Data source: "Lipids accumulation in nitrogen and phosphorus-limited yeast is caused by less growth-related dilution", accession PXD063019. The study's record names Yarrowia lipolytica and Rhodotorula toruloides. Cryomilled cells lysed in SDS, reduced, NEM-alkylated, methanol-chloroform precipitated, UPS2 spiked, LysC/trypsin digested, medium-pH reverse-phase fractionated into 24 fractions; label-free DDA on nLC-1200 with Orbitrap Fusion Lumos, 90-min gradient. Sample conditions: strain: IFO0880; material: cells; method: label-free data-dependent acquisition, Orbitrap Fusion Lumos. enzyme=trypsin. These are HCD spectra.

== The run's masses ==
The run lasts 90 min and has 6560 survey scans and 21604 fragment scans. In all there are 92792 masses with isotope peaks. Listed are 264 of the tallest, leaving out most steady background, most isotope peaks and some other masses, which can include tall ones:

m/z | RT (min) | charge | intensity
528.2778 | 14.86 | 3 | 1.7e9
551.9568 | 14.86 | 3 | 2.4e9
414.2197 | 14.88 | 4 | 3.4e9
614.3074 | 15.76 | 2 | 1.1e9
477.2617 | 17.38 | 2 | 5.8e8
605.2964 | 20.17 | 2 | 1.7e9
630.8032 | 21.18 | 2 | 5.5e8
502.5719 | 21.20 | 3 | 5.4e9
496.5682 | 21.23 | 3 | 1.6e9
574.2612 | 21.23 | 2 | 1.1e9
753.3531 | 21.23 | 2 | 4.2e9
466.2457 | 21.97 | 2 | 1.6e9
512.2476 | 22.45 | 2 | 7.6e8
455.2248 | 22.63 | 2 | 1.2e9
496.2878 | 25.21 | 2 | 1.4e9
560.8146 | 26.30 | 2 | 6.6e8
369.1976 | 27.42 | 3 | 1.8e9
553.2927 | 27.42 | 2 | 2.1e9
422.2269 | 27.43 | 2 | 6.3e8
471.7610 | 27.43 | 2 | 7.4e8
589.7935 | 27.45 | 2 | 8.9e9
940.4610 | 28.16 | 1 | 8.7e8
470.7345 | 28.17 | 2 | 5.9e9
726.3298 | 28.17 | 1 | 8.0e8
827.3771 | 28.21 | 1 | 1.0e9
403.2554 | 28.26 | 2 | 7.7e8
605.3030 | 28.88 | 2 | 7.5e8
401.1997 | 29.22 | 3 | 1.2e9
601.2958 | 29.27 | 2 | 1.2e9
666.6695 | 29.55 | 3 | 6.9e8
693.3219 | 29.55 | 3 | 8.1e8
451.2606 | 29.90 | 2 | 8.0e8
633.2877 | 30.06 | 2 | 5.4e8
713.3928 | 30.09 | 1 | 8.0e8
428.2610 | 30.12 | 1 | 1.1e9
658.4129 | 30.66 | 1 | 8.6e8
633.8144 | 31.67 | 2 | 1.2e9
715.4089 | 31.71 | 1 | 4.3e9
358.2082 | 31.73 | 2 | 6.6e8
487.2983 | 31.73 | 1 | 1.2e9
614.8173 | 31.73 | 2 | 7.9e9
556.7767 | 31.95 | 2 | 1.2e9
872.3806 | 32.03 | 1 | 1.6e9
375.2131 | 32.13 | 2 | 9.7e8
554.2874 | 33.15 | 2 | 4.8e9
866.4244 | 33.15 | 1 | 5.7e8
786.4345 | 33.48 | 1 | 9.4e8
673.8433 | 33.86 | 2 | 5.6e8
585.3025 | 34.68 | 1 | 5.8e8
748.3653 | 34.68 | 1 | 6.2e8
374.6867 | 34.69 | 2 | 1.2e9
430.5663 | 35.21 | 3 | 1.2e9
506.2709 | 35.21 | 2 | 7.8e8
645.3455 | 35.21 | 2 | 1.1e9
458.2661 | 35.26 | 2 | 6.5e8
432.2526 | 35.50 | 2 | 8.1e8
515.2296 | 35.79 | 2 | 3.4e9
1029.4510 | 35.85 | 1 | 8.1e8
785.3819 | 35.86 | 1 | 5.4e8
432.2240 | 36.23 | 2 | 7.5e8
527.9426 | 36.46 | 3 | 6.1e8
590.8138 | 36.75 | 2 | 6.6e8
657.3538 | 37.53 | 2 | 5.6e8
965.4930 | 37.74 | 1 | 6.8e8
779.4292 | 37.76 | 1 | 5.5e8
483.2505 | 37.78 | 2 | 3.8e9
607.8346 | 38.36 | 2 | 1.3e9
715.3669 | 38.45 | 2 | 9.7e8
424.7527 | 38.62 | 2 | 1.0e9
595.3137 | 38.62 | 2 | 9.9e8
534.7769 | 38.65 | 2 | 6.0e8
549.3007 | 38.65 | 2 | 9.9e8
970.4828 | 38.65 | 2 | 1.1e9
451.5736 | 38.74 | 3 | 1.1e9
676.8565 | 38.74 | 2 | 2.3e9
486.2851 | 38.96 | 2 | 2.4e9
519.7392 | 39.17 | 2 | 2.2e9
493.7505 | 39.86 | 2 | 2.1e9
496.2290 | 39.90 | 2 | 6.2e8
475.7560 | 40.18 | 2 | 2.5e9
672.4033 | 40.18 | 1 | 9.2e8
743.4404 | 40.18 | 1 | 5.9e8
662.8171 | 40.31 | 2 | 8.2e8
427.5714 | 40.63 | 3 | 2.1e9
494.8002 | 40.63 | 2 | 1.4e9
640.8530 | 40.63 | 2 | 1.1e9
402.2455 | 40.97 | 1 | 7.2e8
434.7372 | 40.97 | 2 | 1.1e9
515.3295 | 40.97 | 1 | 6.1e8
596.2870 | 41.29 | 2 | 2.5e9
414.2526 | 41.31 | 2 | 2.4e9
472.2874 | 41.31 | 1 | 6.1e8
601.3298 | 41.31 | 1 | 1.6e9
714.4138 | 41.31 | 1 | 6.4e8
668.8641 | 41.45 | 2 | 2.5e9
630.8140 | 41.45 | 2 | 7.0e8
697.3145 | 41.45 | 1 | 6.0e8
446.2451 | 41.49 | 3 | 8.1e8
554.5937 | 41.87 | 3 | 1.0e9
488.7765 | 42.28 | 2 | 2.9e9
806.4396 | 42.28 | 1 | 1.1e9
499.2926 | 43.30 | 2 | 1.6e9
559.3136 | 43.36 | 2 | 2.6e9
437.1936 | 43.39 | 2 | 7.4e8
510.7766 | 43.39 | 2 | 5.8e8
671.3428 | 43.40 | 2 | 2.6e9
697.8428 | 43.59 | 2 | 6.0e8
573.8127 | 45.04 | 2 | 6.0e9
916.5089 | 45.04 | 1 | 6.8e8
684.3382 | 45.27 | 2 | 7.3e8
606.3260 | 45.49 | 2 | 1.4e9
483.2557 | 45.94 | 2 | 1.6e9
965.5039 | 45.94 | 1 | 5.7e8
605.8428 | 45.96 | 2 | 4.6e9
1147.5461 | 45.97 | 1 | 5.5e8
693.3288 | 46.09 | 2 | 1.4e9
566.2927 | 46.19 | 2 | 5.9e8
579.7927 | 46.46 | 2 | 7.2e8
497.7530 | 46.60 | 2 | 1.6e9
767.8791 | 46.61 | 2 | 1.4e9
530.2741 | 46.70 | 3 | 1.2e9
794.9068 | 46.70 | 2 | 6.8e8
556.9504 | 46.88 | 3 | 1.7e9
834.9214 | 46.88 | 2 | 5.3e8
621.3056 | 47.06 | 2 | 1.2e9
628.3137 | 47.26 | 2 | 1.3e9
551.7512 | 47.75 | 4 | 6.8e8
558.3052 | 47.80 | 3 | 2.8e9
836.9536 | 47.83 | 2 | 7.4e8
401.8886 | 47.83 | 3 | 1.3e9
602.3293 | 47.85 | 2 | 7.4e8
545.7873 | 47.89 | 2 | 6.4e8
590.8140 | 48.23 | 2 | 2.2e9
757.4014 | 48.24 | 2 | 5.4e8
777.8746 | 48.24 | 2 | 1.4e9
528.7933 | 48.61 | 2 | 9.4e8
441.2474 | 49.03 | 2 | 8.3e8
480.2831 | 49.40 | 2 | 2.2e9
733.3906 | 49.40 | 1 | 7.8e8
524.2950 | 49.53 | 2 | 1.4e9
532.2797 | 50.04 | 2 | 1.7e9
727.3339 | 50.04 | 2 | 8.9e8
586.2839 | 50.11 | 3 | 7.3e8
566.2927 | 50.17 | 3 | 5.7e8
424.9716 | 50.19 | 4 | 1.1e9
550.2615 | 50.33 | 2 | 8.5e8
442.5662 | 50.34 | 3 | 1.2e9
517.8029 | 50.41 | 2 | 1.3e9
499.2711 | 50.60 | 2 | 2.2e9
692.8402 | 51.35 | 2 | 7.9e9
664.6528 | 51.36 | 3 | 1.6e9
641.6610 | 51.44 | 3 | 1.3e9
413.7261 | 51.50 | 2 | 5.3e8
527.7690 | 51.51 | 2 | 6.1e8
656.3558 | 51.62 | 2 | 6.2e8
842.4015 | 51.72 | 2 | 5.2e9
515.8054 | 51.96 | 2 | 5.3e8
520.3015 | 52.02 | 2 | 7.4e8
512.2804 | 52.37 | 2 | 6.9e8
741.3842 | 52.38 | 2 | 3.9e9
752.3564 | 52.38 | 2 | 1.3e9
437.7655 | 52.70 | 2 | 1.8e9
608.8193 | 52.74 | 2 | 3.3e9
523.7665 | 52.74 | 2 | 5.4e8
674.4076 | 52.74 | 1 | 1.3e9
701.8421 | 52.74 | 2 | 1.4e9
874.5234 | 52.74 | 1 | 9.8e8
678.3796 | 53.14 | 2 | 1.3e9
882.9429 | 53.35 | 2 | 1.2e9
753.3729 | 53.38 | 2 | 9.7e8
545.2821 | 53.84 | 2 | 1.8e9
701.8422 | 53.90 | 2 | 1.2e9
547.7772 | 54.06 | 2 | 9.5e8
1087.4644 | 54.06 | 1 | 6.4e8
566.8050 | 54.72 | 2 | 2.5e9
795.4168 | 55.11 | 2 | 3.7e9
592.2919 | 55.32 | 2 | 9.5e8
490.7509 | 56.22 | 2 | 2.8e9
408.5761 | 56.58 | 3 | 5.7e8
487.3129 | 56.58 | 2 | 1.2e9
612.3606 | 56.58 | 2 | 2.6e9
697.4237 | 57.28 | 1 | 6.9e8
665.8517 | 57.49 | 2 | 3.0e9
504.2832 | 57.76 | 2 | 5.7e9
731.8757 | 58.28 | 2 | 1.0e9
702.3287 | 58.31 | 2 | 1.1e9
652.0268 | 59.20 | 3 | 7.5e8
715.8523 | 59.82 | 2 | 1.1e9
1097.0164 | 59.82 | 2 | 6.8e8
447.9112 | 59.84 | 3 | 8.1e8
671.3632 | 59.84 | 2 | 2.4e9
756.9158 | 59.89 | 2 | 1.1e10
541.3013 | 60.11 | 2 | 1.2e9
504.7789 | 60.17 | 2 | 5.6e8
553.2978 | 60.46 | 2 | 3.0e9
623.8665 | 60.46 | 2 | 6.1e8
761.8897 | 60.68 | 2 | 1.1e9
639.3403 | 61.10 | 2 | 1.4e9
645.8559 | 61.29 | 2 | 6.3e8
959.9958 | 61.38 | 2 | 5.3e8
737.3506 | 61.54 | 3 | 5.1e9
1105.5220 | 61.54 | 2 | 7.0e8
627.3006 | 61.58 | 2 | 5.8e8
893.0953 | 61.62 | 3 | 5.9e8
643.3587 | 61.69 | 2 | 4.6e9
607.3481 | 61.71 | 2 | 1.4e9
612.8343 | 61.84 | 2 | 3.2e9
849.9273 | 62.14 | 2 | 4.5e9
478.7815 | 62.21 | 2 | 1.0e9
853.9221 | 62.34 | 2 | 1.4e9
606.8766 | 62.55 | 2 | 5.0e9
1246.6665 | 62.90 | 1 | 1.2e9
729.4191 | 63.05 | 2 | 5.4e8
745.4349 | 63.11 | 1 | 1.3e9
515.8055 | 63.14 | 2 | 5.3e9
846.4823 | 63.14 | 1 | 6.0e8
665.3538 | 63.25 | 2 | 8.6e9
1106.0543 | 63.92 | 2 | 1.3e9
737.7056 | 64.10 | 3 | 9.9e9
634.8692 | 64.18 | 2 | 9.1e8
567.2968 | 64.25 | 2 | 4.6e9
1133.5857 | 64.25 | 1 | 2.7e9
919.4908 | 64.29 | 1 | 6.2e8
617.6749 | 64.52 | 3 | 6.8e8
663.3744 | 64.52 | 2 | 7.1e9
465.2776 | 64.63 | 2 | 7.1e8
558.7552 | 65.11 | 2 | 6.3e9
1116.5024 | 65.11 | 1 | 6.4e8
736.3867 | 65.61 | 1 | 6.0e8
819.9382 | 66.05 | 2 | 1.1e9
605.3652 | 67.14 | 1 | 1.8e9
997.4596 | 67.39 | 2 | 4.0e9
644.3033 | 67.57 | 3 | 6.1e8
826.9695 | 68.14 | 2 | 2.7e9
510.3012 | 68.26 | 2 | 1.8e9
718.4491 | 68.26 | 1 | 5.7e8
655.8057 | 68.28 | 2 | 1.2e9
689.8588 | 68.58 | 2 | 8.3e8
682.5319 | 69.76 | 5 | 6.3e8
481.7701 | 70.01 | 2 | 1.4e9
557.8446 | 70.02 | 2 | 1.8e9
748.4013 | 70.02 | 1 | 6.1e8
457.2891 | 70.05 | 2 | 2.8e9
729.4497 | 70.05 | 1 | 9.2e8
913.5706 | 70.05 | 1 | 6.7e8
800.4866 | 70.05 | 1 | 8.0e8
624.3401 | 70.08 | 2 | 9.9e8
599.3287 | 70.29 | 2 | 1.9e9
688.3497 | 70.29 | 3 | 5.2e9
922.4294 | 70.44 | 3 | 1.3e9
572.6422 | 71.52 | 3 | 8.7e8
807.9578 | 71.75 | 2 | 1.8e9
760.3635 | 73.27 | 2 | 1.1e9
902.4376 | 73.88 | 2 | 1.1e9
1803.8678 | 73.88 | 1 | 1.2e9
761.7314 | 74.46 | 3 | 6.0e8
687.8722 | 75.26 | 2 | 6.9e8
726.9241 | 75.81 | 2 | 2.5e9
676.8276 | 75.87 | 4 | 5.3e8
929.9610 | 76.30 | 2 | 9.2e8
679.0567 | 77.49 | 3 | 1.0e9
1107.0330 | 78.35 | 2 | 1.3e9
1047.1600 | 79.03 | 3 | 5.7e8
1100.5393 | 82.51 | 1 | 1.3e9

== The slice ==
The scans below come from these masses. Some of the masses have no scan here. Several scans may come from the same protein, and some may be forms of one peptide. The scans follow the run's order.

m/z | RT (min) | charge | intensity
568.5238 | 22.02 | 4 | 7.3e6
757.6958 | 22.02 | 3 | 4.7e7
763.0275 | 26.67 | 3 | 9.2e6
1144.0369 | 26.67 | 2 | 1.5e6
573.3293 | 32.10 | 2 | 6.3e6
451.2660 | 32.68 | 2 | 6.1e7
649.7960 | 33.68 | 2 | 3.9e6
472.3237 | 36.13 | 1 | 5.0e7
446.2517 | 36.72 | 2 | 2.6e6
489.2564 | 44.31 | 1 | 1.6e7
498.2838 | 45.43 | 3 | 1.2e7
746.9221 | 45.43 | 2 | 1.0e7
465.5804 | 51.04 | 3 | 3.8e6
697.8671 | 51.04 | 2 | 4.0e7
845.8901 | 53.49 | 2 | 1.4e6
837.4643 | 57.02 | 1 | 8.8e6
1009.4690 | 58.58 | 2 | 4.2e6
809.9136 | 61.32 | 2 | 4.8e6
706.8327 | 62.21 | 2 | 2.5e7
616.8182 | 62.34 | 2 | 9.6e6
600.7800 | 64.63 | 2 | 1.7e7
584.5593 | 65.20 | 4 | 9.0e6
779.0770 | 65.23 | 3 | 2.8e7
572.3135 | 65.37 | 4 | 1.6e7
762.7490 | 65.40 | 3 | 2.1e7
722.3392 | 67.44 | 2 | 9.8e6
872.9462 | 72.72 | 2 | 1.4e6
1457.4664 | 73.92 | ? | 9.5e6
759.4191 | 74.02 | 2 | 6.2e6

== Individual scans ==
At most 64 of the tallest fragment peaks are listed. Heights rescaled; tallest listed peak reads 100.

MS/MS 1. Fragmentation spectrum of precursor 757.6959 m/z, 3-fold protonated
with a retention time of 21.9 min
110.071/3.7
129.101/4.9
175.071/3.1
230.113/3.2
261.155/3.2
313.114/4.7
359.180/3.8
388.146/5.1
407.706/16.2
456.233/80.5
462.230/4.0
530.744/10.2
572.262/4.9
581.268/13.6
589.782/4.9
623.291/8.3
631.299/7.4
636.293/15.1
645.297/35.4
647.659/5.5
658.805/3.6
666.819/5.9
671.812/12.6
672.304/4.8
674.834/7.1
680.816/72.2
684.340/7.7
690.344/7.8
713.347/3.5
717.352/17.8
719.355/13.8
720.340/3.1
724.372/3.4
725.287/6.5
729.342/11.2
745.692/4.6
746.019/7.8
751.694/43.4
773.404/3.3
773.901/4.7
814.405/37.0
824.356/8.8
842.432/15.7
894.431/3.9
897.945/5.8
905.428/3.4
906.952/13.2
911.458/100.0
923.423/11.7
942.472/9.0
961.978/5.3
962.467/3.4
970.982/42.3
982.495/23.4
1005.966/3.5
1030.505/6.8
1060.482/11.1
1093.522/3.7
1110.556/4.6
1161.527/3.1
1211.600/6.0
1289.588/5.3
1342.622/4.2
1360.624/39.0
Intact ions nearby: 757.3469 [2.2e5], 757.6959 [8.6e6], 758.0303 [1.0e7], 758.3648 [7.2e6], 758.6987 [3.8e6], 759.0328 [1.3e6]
Peptide candidates:
#1 DSQGAEHVVHTQAPPPSASNNK (99%)
Fragment ions: y2 at 261.155, y4 at 462.230, y7 at 717.352, y7++ at 359.180, y8 at 814.405, y8++ at 407.706, y9 at 911.458, y9++ at 456.233, y10 at 982.495, y11 at 1110.556, y12 at 1211.600, y13++ at 674.834, y14++ at 724.372, y15++ at 773.901, y16++ at 842.432, y17++ at 906.952, y18++ at 942.472, y19++ at 970.982, y19+++ at 647.659, y20+++ at 690.344, y21+++ at 719.355, b4 at 388.146, b7 at 725.287, b8 at 824.356, b9 at 923.423, b10 at 1060.482, b10++ at 530.744, b11 at 1161.527, b11++ at 581.268, b12 at 1289.588, b12++ at 645.297, b13 at 1360.624, b13++ at 680.816, b14++ at 729.342, b18++ at 905.428, b20++ at 1005.966, y1-H2O at 129.101, y9-NH3 at 894.431, y11-NH3 at 1093.522, y17-H2O++ at 897.945, y19-H2O++ at 961.978, y19-NH3++ at 962.467, b3-H2O at 313.114, b11-H2O++ at 572.262, b12-H2O++ at 636.293, b13-H2O at 1342.622, b13-H2O++ at 671.812, b13-NH3++ at 672.304, b14-H2O++ at 720.340, a2 at 175.071, p-H2O+++ at 751.694, internal TQ at 230.113, imm. H at 110.071

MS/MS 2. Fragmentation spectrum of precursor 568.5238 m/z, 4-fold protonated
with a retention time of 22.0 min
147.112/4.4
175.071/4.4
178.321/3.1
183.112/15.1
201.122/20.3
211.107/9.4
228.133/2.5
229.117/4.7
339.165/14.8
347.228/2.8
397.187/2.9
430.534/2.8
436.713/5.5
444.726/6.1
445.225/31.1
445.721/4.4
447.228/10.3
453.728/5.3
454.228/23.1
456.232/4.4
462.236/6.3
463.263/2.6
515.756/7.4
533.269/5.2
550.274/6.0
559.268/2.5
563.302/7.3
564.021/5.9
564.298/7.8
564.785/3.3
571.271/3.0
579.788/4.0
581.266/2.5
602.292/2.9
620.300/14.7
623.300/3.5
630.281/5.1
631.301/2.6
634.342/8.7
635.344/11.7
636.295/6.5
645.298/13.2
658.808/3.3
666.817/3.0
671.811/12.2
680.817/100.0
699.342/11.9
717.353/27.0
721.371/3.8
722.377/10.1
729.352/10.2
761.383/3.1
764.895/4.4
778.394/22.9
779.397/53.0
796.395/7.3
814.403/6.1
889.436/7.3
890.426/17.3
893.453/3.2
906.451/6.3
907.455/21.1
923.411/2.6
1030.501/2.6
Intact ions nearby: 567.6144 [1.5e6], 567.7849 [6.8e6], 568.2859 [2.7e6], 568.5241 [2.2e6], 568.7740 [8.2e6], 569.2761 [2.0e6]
The same neutral mass as scan 1, at another charge and at about the same time. Recurring here: that scan's b11++, b12++, b13++, b14++, y4, y7, y8 and y9++.
Peptide candidates:
#1 DSQGAEHVVHTQAPPPSASNNK (90%)
Fragment ions: y1 at 147.112, y4 at 462.236, y5 at 533.269, y6 at 620.300, y7 at 717.353, y8 at 814.403, y9++ at 456.232, b9 at 923.411, b11++ at 581.266, b12++ at 645.298, b12+++ at 430.534, b13++ at 680.817, b14++ at 729.352, y6-H2O at 602.292, y7-H2O at 699.342, y8-H2O at 796.395, y9-H2O at 893.453, y9-H2O++ at 447.228, y15-H2O++ at 764.895, b12-H2O++ at 636.295, b13-H2O++ at 671.811, a2 at 175.071, p-H2O++++ at 564.021

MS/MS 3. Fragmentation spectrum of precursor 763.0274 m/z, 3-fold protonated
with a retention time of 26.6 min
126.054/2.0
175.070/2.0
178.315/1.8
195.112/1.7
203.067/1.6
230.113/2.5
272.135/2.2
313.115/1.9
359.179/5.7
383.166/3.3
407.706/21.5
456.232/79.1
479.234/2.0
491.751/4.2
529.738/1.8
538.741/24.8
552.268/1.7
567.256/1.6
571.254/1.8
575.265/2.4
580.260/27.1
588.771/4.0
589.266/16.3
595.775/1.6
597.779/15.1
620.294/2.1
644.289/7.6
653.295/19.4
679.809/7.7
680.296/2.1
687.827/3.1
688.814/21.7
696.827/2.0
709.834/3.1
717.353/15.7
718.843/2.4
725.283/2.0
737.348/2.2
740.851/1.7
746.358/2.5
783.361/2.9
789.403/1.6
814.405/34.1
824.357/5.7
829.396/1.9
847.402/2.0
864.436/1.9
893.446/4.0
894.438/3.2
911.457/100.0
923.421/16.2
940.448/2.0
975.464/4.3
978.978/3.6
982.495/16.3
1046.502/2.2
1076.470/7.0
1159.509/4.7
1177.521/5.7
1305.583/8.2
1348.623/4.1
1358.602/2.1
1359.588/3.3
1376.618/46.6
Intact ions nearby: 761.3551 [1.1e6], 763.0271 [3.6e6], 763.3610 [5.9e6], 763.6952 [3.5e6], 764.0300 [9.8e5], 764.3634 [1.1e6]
Compared with scan 2, this peptide measures about 15.99 Da heavier. Shared peaks include that scan's b9, y6, y7, y8 and y9++. Moved by the same mass, divided by the ion's charge: scan 2's b11++ to 589.266, b12++ to 653.295, b13++ to 688.814.
Peptide candidates:
#1 DSQGAEHVVH(+15.99)TQAPPPSASNNK (90%)
Fragment ions: y6 at 620.294, y7 at 717.353, y7++ at 359.179, y8 at 814.405, y8++ at 407.706, y9 at 911.457, y9++ at 456.232, y10 at 982.495, y10++ at 491.751, y19++ at 978.978, b2 at 203.067, b7 at 725.283, b8 at 824.357, b9 at 923.421, b10 at 1076.470, b10++ at 538.741, b11 at 1177.521, b11++ at 589.266, b12 at 1305.583, b12++ at 653.295, b13 at 1376.618, b13++ at 688.814, y9-H2O at 893.446, y9-NH3 at 894.438, b3-H2O at 313.115, b10-H2O++ at 529.738, b11-H2O at 1159.509, b11-H2O++ at 580.260, b12-H2O++ at 644.289, b13-H2O at 1358.602, b13-NH3 at 1359.588, b13-H2O++ at 679.809, b13-NH3++ at 680.296, a2 at 175.070, a13 at 1348.623, internal PP at 195.112, internal TQ at 230.113, internal H(+15.99)TQ at 383.166

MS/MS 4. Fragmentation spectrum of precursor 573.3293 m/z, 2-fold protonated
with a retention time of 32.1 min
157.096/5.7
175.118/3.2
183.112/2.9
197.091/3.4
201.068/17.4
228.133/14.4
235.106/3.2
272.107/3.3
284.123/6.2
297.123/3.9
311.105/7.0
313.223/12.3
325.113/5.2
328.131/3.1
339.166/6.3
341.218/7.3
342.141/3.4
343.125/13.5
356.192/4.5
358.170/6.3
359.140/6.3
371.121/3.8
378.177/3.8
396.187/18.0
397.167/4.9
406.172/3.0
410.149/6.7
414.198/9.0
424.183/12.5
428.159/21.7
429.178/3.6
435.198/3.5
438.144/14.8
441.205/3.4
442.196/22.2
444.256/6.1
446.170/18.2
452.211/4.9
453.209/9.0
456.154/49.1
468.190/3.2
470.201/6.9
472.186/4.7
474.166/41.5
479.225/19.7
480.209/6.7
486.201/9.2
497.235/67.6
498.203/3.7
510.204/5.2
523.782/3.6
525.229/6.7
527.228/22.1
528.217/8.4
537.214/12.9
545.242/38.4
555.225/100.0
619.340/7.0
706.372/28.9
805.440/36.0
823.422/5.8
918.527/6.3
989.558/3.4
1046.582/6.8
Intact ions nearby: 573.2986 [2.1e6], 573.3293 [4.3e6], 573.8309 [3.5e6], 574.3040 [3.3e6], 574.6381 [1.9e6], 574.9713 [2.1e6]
Peptide candidates:
#1 VGAIVSGQTSVK (90%)
Fragment ions: y6 at 619.340, y7 at 706.372, y8 at 805.440, y9 at 918.527, y10 at 989.558, y11 at 1046.582, b2 at 157.096, b3 at 228.133, b4 at 341.218, a4 at 313.223

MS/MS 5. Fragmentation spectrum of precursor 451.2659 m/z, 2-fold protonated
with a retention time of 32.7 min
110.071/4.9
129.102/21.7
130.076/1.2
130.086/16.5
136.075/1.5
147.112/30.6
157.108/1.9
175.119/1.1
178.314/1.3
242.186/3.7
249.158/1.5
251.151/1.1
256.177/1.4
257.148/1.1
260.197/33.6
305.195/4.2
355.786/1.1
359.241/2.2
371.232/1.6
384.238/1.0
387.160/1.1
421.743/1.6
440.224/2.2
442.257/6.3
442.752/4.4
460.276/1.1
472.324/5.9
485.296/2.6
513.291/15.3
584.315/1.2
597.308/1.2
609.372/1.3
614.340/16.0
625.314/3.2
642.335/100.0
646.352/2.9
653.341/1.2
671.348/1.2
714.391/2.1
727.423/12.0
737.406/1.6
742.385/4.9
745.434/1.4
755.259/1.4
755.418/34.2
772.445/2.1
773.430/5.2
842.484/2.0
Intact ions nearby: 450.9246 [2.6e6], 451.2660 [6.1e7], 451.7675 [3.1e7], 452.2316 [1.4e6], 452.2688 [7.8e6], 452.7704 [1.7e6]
Peptide candidates:
#1 RVWAELK (90%)
Fragment ions: y1 at 147.112, y2 at 260.197, y4 at 460.276, y5 at 646.352, b2 at 256.177, b3 at 442.257, b4 at 513.291, b4++ at 257.148, b5 at 642.335, b6 at 755.418, y1-H2O at 129.102, y1-NH3 at 130.086, y2-H2O at 242.186, y3-H2O at 371.232, b5-NH3 at 625.314, b6-H2O at 737.406, a4 at 485.296, a5 at 614.340, a6 at 727.423, p-NH3++ at 442.752
Another precursor seems to contribute: RQIDASAHLLAR/3 at m/z 450.92, with y1 at 175.119, y3 at 359.241, y4 at 472.324, b5 at 584.315, b6 at 671.348, b7 at 742.385

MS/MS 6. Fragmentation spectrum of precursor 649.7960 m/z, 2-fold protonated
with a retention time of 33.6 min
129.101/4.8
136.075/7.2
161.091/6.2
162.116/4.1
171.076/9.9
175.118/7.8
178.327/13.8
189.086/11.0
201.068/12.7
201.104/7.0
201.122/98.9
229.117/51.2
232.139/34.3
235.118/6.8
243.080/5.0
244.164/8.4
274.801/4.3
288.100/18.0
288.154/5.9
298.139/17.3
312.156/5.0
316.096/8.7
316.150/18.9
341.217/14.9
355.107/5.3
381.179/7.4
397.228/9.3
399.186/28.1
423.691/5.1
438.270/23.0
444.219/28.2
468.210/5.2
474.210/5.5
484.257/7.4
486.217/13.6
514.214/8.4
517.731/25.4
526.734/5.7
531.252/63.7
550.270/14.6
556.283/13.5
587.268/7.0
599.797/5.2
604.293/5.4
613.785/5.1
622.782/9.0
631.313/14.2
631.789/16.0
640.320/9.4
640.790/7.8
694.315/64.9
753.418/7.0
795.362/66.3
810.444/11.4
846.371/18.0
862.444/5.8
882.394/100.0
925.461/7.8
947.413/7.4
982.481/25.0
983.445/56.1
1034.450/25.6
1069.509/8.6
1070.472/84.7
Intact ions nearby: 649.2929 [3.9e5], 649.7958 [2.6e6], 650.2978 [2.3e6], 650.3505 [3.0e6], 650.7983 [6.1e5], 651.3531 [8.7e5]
Peptide candidates:
#1 DLSTSTYSPDGR (99%)
Fragment ions: y1 at 175.118, y2 at 232.139, y4 at 444.219, y5 at 531.252, y6 at 694.315, y7 at 795.362, y8 at 882.394, y9 at 983.445, y10 at 1070.472, b2 at 229.117, b3 at 316.150, y10-H2O++ at 526.734, b3-H2O at 298.139, b4-H2O at 399.186, b5-H2O at 486.217, b6-H2O at 587.268, a2 at 201.122, a3 at 288.154, p-H2O++ at 640.790, internal ST-CO at 161.091, internal ST-H2O at 171.076, internal ST at 189.086, imm. Y at 136.075

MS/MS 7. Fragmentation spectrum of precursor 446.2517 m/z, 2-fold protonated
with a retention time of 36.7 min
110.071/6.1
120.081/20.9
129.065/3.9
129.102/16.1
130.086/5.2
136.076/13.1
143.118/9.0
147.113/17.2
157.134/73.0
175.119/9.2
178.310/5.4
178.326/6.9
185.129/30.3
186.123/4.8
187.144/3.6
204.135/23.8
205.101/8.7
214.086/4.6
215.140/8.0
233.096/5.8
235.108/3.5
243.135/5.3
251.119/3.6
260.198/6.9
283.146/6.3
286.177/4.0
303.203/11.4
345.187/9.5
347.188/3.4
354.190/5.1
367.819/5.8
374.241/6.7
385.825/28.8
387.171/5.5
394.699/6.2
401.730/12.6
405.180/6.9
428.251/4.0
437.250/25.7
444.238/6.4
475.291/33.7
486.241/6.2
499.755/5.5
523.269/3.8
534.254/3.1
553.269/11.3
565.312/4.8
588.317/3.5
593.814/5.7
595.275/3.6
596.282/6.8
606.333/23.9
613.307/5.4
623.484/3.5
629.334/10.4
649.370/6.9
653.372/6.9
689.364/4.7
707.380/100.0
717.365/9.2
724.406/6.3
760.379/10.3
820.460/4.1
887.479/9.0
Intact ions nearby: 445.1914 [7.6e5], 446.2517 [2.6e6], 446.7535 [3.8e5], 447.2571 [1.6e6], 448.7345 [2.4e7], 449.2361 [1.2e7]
Peptide candidates:
#1 ALTMTAVGK (99%)
Fragment ions: y1 at 147.113, y2 at 204.135, y3 at 303.203, y4 at 374.241, y5 at 475.291, y6 at 606.333, y7 at 707.380, y7++ at 354.190, y8 at 820.460, b2 at 185.129, b3 at 286.177, y1-H2O at 129.102, y1-NH3 at 130.086, y2-H2O at 186.123, y6-H2O at 588.317, y7-H2O at 689.364, y7-H2O++ at 345.187, y8-H2O++ at 401.730, a2 at 157.134, p-H2O++ at 437.250, internal LT-CO at 187.144, internal TM-CO at 205.101, internal LT at 215.140, internal TM at 233.096, internal TMTA at 405.180

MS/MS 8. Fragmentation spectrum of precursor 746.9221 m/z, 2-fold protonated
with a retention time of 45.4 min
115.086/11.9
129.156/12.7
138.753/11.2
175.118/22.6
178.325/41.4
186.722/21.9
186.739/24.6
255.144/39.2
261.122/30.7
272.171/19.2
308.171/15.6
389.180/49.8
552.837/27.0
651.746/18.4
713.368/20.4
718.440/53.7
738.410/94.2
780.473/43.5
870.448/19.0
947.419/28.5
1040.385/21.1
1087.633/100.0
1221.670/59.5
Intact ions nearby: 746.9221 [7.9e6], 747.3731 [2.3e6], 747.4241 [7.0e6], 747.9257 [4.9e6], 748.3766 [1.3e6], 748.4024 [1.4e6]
Peptide candidates:
#1 PYQPARPQIVAPR (90%)
Fragment ions: y1 at 175.118, y2 at 272.171, y7 at 780.473, y10++ at 552.837, b2 at 261.122, b3 at 389.180, b6 at 713.368, b11 at 1221.670, y2-NH3 at 255.144, y10-NH3 at 1087.633, p-NH3++ at 738.410

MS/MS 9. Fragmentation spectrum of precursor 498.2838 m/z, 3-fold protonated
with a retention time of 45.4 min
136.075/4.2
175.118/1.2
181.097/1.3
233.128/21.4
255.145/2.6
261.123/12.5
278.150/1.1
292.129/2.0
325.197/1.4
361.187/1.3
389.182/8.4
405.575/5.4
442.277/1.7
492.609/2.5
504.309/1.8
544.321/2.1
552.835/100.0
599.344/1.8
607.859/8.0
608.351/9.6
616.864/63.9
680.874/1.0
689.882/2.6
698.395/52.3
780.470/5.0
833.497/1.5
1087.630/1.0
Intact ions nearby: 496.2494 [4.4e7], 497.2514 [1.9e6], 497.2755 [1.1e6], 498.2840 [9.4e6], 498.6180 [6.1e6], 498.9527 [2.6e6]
The same neutral mass as scan 8, in a different charge state and at about the same time. Recurring here: scan 8's b2, b3, y1, y7 and y10++.
Peptide candidates:
#1 PYQPARPQIVAPR (99%)
Fragment ions: y1 at 175.118, y4 at 442.277, y7 at 780.470, y9++ at 504.309, y10++ at 552.835, y11++ at 616.864, y12++ at 698.395, b2 at 261.123, b3 at 389.182, y2-NH3 at 255.145, y3-H2O at 325.197, y10-NH3 at 1087.630, y10-NH3++ at 544.321, y11-NH3++ at 608.351, y12-NH3++ at 689.882, a2 at 233.128, a3 at 361.187, p-NH3+++ at 492.609, internal YQ at 292.129, imm. Y at 136.075

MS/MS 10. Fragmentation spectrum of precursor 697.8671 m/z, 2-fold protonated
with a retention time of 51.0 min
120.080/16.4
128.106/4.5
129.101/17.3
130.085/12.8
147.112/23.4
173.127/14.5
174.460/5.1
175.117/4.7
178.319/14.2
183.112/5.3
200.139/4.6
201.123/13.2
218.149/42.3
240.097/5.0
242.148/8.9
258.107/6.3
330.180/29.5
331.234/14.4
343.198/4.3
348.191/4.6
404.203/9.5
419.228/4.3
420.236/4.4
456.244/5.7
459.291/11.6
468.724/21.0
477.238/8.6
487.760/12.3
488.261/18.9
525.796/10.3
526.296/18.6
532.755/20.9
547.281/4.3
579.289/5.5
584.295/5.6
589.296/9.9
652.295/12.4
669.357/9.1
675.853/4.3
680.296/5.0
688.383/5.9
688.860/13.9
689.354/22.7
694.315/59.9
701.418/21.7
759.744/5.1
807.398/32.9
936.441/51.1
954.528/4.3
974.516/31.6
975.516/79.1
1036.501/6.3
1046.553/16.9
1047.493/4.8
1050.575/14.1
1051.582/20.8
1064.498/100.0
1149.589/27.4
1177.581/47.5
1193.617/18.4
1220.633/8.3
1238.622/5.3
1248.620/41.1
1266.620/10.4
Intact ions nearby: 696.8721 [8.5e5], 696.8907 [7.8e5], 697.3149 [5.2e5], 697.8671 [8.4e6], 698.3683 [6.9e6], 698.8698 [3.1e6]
Peptide candidates:
#1 RSSTFDLEQIAK (99%)
Fragment ions: y1 at 147.112, y2 at 218.149, y3 at 331.234, y4 at 459.291, y6 at 701.418, y11 at 1238.622, b5 at 579.289, b6 at 694.315, b7 at 807.398, b7++ at 404.203, b8 at 936.441, b8++ at 468.724, b9 at 1064.498, b9++ at 532.755, b10 at 1177.581, b10++ at 589.296, b11 at 1248.620, y1-H2O at 129.101, y1-NH3 at 130.085, y2-H2O at 200.139, y2-NH3 at 201.123, y9-H2O at 1046.553, a9 at 1036.501, a10 at 1149.589, a11 at 1220.633, p-H2O++ at 688.860, p-NH3++ at 689.354, internal EQ-H2O at 240.097, internal QI at 242.148, internal EQ at 258.107, imm. F at 120.080

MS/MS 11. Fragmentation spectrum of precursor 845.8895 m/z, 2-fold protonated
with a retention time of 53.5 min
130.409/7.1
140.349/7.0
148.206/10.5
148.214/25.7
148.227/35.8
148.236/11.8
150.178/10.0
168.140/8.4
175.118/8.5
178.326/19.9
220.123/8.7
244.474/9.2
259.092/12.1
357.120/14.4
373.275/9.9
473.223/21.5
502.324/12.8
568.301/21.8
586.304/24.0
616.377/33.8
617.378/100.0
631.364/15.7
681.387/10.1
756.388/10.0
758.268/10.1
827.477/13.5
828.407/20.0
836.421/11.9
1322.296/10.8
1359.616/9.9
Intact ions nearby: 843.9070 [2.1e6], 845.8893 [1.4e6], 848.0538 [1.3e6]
Peptide candidates: not identified

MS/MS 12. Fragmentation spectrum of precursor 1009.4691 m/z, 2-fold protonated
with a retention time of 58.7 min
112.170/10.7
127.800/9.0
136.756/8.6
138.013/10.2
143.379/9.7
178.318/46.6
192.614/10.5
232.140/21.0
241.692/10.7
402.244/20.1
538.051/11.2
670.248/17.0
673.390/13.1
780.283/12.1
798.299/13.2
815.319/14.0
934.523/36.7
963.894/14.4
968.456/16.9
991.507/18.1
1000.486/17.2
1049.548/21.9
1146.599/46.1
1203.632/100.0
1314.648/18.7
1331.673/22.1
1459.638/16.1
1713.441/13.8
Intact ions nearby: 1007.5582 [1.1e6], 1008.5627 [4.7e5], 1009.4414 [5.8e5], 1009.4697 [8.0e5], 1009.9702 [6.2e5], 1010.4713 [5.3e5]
Peptide candidates:
#1 SGGGEGGNAQGPN(+0.98)GGFGLTGLGR (90%)
Fragment ions: y2 at 232.140, y4 at 402.244, y7 at 673.390, y10 at 934.523, y11 at 1049.548, y12 at 1146.599, y13 at 1203.632, y14 at 1331.673, b10 at 815.319, y14-NH3 at 1314.648, b9-NH3 at 670.248, b10-NH3 at 798.299

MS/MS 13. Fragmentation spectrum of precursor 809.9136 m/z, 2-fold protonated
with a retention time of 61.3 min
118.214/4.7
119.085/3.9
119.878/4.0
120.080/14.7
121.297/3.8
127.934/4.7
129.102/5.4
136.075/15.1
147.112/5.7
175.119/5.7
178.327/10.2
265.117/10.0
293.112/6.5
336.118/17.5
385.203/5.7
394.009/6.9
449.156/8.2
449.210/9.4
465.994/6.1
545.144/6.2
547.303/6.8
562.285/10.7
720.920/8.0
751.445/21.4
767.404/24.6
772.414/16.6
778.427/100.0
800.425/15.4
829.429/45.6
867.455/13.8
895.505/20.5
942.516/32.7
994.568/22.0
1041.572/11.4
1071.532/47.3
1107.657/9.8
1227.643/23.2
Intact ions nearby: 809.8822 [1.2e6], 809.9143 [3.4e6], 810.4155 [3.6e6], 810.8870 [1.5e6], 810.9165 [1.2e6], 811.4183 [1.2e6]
Peptide candidates:
#1 EYVGEVIGPQPFQR (99%)
Fragment ions: y1 at 175.119, y4 at 547.303, y6 at 772.414, y7 at 829.429, y8 at 942.516, y9 at 1041.572, y11 at 1227.643, b2 at 293.112, b4 at 449.210, a2 at 265.117, imm. F at 120.080, imm. Y at 136.075

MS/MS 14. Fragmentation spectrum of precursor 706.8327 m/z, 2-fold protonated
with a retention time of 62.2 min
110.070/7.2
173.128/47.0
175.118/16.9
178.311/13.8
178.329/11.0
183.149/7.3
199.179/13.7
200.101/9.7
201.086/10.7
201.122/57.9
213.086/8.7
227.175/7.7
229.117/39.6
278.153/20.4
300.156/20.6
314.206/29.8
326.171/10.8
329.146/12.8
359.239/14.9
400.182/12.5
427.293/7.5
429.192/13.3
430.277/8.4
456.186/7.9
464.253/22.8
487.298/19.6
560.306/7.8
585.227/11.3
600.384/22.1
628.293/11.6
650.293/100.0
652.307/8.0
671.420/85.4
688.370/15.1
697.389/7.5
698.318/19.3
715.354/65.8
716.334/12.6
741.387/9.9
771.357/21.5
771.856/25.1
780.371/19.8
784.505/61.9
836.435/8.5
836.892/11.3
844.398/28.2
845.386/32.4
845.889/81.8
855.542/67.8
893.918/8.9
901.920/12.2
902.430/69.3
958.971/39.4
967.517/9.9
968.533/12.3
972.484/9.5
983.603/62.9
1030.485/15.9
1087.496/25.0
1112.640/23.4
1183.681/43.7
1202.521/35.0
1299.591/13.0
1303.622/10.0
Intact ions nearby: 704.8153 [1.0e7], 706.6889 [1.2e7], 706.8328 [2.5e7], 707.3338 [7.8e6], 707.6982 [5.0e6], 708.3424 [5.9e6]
Peptide candidates:
#1 LPDGWEPQWER (99%)
Fragment ions: y1 at 175.118, y5 at 715.354, y6 at 844.398, y7 at 1030.485, y8 at 1087.496, y9 at 1202.521, y10 at 1299.591, y10++ at 650.293, b3 at 326.171, b6 at 698.318, a2 at 183.149, internal PDGW at 456.186, internal PDGWE at 585.227

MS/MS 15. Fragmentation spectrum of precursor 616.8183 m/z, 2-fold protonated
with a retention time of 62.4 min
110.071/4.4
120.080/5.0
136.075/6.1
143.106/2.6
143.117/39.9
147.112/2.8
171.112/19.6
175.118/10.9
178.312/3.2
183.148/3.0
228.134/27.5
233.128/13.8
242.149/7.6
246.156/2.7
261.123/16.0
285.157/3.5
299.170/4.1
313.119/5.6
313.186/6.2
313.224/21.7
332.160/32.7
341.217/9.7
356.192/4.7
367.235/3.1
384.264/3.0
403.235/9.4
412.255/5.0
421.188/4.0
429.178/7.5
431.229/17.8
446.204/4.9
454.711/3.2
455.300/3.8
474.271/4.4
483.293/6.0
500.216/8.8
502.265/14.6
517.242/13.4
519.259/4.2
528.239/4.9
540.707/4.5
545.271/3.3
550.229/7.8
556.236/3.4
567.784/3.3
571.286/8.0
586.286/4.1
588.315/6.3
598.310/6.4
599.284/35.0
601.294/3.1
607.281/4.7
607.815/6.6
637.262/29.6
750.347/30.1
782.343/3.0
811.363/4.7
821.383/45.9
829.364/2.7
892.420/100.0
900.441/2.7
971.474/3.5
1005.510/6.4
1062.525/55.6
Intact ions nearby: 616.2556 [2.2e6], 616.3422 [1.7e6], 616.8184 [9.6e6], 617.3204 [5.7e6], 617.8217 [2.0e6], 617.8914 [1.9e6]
Peptide candidates:
#1 AVGIAALSEMDR (99%)
Fragment ions: y1 at 175.118, y3 at 421.188, y4 at 550.229, y5 at 637.262, y6 at 750.347, y7 at 821.383, y8 at 892.420, y9 at 1005.510, y10 at 1062.525, b2 at 171.112, b3 at 228.134, b4 at 341.217, b5 at 412.255, b6 at 483.293, a2 at 143.117, a4 at 313.224, a5 at 384.264, a6 at 455.300, p-H2O++ at 607.815, internal GIA at 242.149, internal GIAA at 313.186

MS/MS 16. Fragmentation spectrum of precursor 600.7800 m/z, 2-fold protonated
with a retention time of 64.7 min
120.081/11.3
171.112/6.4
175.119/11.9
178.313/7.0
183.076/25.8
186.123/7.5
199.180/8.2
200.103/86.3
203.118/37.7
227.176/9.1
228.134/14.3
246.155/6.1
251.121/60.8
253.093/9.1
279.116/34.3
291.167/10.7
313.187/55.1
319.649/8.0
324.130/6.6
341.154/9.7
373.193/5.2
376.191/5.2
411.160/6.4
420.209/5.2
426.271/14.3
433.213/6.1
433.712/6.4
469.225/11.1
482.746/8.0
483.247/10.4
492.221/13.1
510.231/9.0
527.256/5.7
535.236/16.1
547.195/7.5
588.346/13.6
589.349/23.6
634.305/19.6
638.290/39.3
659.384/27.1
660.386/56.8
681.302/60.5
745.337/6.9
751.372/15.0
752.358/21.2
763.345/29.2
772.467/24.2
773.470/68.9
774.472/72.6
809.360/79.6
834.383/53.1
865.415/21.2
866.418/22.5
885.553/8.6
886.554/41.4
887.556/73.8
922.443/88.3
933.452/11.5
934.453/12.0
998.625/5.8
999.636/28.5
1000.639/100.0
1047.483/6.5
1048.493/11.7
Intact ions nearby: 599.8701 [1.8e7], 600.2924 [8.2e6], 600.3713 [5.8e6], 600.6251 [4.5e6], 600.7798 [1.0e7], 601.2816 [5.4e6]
Peptide candidates:
#1 FMLGAPDYMR (90%)
Fragment ions: y1 at 175.119, y3 at 469.225, y5 at 681.302, y5++ at 341.154, y7 at 809.360, y8 at 922.443, b2 at 279.116, a2 at 251.121, internal MLGA at 373.193, imm. F at 120.081
Another precursor seems to contribute: DHASVQINVAEVDESGK/3 at m/z 599.96, with b2 at 253.093, y3 at 291.167, b3 at 324.130, b4 at 411.160, y4 at 420.209, b5 at 510.231, y5 at 535.236, y6 at 634.305, b6 at 638.290, b7 at 751.372, y7 at 763.345, y8 at 834.383, b8 at 865.415, y9 at 933.452

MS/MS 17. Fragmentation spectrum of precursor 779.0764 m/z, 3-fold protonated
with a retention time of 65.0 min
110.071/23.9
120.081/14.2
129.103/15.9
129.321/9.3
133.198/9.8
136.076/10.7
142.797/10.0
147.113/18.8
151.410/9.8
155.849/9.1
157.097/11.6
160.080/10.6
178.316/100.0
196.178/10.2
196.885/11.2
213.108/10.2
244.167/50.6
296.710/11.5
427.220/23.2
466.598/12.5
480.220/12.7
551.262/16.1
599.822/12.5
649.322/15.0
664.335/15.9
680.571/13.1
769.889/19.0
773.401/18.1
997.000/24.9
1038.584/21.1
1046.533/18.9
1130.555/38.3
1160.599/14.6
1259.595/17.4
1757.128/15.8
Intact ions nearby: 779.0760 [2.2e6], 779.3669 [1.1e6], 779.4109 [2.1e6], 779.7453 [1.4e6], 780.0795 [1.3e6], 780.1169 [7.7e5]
Peptide candidates:
#1 KLDEDFTPTLHPVQLEEVPK (90%)
Fragment ions: y1 at 147.113, y2 at 244.167, y9 at 1038.584, b11++ at 649.322, b17++ at 997.000, b18++ at 1046.533, y1-H2O at 129.103, p-NH3+++ at 773.401, imm. H at 110.071, imm. F at 120.081

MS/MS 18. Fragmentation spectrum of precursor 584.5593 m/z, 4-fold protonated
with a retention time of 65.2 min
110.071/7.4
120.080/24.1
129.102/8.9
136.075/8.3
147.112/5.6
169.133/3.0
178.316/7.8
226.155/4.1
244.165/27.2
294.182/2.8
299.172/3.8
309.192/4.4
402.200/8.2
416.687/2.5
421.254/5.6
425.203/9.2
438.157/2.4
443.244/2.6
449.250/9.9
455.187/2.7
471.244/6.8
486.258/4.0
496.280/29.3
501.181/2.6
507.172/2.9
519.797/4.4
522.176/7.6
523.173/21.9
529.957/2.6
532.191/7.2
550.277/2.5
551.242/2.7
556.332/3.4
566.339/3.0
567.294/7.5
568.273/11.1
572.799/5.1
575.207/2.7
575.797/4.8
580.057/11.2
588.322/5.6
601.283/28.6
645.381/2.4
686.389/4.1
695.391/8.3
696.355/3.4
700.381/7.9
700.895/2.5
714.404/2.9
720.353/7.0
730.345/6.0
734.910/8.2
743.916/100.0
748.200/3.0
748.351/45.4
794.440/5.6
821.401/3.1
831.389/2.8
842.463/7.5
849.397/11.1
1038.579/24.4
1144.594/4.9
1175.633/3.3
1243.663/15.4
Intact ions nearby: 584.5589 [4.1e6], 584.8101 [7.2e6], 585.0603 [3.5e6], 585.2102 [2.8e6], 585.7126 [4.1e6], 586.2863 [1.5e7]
The same neutral mass as scan 17, in a different charge state and at about the same time. Shared peaks include that scan's y1, y2 and y9.
Peptide candidates:
#1 KLDEDFTPTLHPVQLEEVPK (99%)
Fragment ions: y1 at 147.112, y2 at 244.165, y6 at 714.404, y7 at 842.463, y9 at 1038.579, y9++ at 519.797, y10 at 1175.633, y10++ at 588.322, y12++ at 695.391, y13++ at 743.916, y13+++ at 496.280, y14++ at 794.440, y14+++ at 529.957, b4 at 486.258, b5 at 601.283, b6 at 748.351, b7 at 849.397, b7++ at 425.203, y1-H2O at 129.102, y2-H2O at 226.155, y12-H2O++ at 686.389, y13-H2O++ at 734.910, b6-H2O at 730.345, b7-H2O at 831.389, b7-NH3++ at 416.687, a6 at 720.353, a7 at 821.401, p-H2O++++ at 580.057, internal PTLH at 449.250, internal LEEV at 471.244, internal DEDF at 507.172, internal PVQLEE at 696.355, imm. H at 110.071, imm. F at 120.080

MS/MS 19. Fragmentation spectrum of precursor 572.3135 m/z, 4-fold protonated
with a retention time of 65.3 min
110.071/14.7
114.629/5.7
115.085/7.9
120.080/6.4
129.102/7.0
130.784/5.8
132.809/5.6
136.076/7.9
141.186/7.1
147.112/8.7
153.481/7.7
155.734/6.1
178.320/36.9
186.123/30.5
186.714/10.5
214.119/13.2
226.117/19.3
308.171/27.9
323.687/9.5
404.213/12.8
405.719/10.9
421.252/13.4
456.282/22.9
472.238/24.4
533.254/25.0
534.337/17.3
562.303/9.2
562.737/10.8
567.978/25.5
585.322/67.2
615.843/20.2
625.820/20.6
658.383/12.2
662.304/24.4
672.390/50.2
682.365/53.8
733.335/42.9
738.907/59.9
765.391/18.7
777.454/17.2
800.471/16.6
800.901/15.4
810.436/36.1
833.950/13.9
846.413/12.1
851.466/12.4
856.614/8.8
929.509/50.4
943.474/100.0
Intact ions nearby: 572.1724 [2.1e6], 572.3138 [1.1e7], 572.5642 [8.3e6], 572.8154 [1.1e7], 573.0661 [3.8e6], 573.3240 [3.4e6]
Peptide candidates:
#1 KVEVEPQLIGHLPLAEEDAAK (99%)
Fragment ions: y1 at 147.112, y4 at 404.213, y5 at 533.254, y6 at 662.304, y7 at 733.335, y8 at 846.413, y9 at 943.474, y9++ at 472.238, y12++ at 625.820, y14++ at 738.907, y16++ at 851.466, y16+++ at 567.978, b4 at 456.282, b5 at 585.322, b6 at 682.365, b7 at 810.436, b7++ at 405.719, b11++ at 615.843, b12++ at 672.390, b14++ at 777.454, y1-H2O at 129.102, internal PQ at 226.117, internal IGH at 308.171, internal LIGH at 421.252, imm. H at 110.071

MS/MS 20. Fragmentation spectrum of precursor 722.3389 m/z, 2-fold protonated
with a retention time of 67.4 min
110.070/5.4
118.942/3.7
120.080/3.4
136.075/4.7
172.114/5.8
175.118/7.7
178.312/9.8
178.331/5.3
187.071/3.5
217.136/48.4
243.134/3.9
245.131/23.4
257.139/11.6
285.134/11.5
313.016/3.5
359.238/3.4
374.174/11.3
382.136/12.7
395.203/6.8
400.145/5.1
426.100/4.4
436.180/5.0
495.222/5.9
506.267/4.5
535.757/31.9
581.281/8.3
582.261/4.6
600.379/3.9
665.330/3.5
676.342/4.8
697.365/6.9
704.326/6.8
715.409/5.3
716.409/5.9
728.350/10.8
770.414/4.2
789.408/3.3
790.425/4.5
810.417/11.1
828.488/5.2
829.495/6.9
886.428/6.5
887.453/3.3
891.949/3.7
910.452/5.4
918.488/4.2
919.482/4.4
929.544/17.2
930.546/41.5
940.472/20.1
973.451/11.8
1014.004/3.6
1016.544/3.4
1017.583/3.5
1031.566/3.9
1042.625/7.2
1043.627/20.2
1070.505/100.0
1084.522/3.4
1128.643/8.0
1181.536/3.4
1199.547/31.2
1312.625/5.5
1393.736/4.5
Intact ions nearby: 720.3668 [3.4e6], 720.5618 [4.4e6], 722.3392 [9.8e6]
Peptide candidates:
#1 MIEPSGTFWGYR (99%)
Fragment ions: y1 at 175.118, y3 at 395.203, y4 at 581.281, y5 at 728.350, y7 at 886.428, y8 at 973.451, y9 at 1070.505, y9++ at 535.757, y10 at 1199.547, y11 at 1312.625, b2 at 245.131, b3 at 374.174, y10-H2O at 1181.536, a2 at 217.136, internal IE at 243.134, imm. F at 120.080, imm. Y at 136.075

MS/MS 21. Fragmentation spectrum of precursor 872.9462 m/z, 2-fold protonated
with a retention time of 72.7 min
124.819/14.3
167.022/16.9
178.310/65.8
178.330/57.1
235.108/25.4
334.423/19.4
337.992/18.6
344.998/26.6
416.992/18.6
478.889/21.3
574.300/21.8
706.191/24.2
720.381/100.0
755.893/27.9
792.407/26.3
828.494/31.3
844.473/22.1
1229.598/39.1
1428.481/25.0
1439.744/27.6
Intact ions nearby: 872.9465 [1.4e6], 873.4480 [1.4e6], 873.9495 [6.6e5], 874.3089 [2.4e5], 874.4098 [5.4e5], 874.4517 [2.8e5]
Peptide candidates:
#1 YAAPLDANELIAQAER (90%)
Fragment ions: y5 at 574.300, y11 at 1229.598, y13 at 1439.744, y13++ at 720.381, y14++ at 755.893, b2 at 235.108

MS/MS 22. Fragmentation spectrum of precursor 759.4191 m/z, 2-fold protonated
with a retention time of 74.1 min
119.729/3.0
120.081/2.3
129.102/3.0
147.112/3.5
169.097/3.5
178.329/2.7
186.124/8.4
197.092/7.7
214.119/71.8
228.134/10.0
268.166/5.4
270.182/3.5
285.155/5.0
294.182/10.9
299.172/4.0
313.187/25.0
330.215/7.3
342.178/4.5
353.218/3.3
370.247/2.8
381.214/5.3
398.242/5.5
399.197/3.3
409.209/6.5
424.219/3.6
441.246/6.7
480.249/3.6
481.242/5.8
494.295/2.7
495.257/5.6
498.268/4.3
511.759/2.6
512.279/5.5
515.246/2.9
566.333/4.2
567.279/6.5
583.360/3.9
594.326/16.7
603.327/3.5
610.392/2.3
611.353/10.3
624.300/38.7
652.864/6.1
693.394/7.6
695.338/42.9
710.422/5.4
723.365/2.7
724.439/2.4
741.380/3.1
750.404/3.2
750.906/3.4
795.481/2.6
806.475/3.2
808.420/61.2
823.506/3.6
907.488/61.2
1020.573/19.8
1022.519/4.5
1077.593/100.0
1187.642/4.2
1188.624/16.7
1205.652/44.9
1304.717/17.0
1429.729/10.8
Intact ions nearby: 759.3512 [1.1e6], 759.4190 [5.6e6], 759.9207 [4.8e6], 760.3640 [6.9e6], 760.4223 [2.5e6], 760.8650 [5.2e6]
Peptide candidates:
#1 VNVQGLVLAGSADFK (99%)
Fragment ions: y1 at 147.112, y2 at 294.182, y3 at 409.209, y4 at 480.249, y5 at 567.279, y6 at 624.300, y7 at 695.338, y8 at 808.420, y9 at 907.488, y10 at 1020.573, y11 at 1077.593, y12 at 1205.652, y12++ at 603.327, y13 at 1304.717, y13++ at 652.864, b2 at 214.119, b3 at 313.187, b4 at 441.246, b5 at 498.268, b6 at 611.353, b7 at 710.422, b8 at 823.506, y1-H2O at 129.102, y12-H2O at 1187.642, y12-NH3 at 1188.624, b2-NH3 at 197.092, b4-NH3 at 424.219, b5-NH3 at 481.242, b6-NH3 at 594.326, b7-NH3 at 693.394, b8-NH3 at 806.475, a2 at 186.124, a6 at 583.360, p-NH3++ at 750.906, internal VQ at 228.134, internal GLV at 270.182, internal VQG at 285.155, internal QGL at 299.172, internal NVQ at 342.178, internal VQGL at 398.242, internal NVQG at 399.197, imm. F at 120.081

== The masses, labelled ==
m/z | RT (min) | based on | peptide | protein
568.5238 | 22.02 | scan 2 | DSQGAEHVVHTQAPPPSASNNK | eRF1/Pelota-like N-terminal domain-containing protein (A0A2T0A8L8)
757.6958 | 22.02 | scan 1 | DSQGAEHVVHTQAPPPSASNNK | eRF1/Pelota-like N-terminal domain-containing protein (A0A2T0A8L8)
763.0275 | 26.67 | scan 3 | DSQGAEHVVH(+15.99)TQAPPPSASNNK | eRF1/Pelota-like N-terminal domain-containing protein (A0A2T0A8L8)
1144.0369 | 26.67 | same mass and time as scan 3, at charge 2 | DSQGAEHVVH(+15.99)TQAPPPSASNNK | eRF1/Pelota-like N-terminal domain-containing protein (A0A2T0A8L8)
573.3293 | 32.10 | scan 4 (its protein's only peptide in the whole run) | VGAIVSGQTSVK | Prephenate dehydrogenase (A0A2T0A626) (rests on one peptide)
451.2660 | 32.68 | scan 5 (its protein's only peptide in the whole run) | RVWAELK | BY PROTMAP: gi|342321263|gb|EGU13197.1| Ribosomal protein S8 [Rhodotorula glutinis ATCC 204091] (A0A0K3CPW4) (rests on one peptide)
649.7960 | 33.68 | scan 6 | DLSTSTYSPDGR | Proteasome subunit alpha type (A0A061AR97)
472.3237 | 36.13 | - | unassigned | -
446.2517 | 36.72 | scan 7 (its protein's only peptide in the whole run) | ALTMTAVGK | BY PROTMAP: gi|472581536|gb|EMS19270.1| GTPase binding protein Rid1 [Rhodosporidium toruloides NP11] gi|647397011|emb|CDR39778.1| RHTO0S04e09252g1_1 [Rhodosporidium toruloides] (A0A0K3C6L4) (rests on one peptide)
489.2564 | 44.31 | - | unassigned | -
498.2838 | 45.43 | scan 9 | PYQPARPQIVAPR | Histone-lysine N-methyltransferase, H3 lysine-36 specific (A0A2S9ZZ29)
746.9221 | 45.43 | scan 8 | PYQPARPQIVAPR | Histone-lysine N-methyltransferase, H3 lysine-36 specific (A0A2S9ZZ29)
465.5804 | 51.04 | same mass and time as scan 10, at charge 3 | RSSTFDLEQIAK | Histone-lysine N-methyltransferase, H3 lysine-36 specific (A0A2S9ZZ29)
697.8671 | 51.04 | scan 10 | RSSTFDLEQIAK | Histone-lysine N-methyltransferase, H3 lysine-36 specific (A0A2S9ZZ29)
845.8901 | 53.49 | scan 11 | unassigned | -
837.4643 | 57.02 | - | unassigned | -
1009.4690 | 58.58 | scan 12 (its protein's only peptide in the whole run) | SGGGEGGNAQGPN(+0.98)GGFGLTGLGR | ATP synthase subunit D-domain containing protein (A0A0K3CK91) (rests on one peptide)
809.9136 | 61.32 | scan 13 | EYVGEVIGPQPFQR | Histone-lysine N-methyltransferase, H3 lysine-36 specific (A0A2S9ZZ29)
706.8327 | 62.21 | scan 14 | LPDGWEPQWER | Histone-lysine N-methyltransferase, H3 lysine-36 specific (A0A2S9ZZ29)
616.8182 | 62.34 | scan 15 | AVGIAALSEMDR | eRF1/Pelota-like N-terminal domain-containing protein (A0A2T0A8L8)
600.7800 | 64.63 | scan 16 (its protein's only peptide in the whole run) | FMLGAPDYMR | BY PROTMAP: gi|472588711|gb|EMS26183.1| zinc finger, RING-type protein [Rhodosporidium toruloides NP11] gi|647396501|emb|CDR38769.1| RHTO0S03e13036g1_1 [Rhodosporidium toruloides] (A0A0K3CNW0) (rests on one peptide)
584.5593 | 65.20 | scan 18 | KLDEDFTPTLHPVQLEEVPK | Histone-lysine N-methyltransferase, H3 lysine-36 specific (A0A2S9ZZ29)
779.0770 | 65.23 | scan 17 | KLDEDFTPTLHPVQLEEVPK | Histone-lysine N-methyltransferase, H3 lysine-36 specific (A0A2S9ZZ29)
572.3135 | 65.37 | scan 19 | KVEVEPQLIGHLPLAEEDAAK | Histone-lysine N-methyltransferase, H3 lysine-36 specific (A0A2S9ZZ29)
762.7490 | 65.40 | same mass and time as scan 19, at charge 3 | KVEVEPQLIGHLPLAEEDAAK | Histone-lysine N-methyltransferase, H3 lysine-36 specific (A0A2S9ZZ29)
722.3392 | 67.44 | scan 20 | MIEPSGTFWGYR | Proteasome subunit alpha type (A0A061AR97)
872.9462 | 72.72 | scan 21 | YAAPLDANELIAQAER | Histone-lysine N-methyltransferase, H3 lysine-36 specific (A0A2S9ZZ29)
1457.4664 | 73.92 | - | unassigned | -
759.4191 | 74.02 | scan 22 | VNVQGLVLAGSADFK | eRF1/Pelota-like N-terminal domain-containing protein (A0A2T0A8L8)

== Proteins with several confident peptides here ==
- Scans 1, 2, 3, 15 and 22: 3 peptides of eRF1/Pelota-like N-terminal domain-containing protein (AAT19DRAFT_14707, A0A2T0A8L8). These scans cover residues 217-231, 333-354 and 358-369 of its 458 residues.
- Scans 6 and 20: 2 peptides of Proteasome subunit alpha type (RHTO0S_04e07844g, A0A061AR97). These scans cover residues 9-20 and 166-177 of its 267 residues.
- Scans 8, 9, 10, 13, 14, 17, 18, 19 and 21: 7 peptides of Histone-lysine N-methyltransferase, H3 lysine-36 specific (AAT19DRAFT_10568, A0A2S9ZZ29). These scans cover residues 239-259, 387-400, 538-557, 687-698, 737-747 and 767-795 of its 985 residues.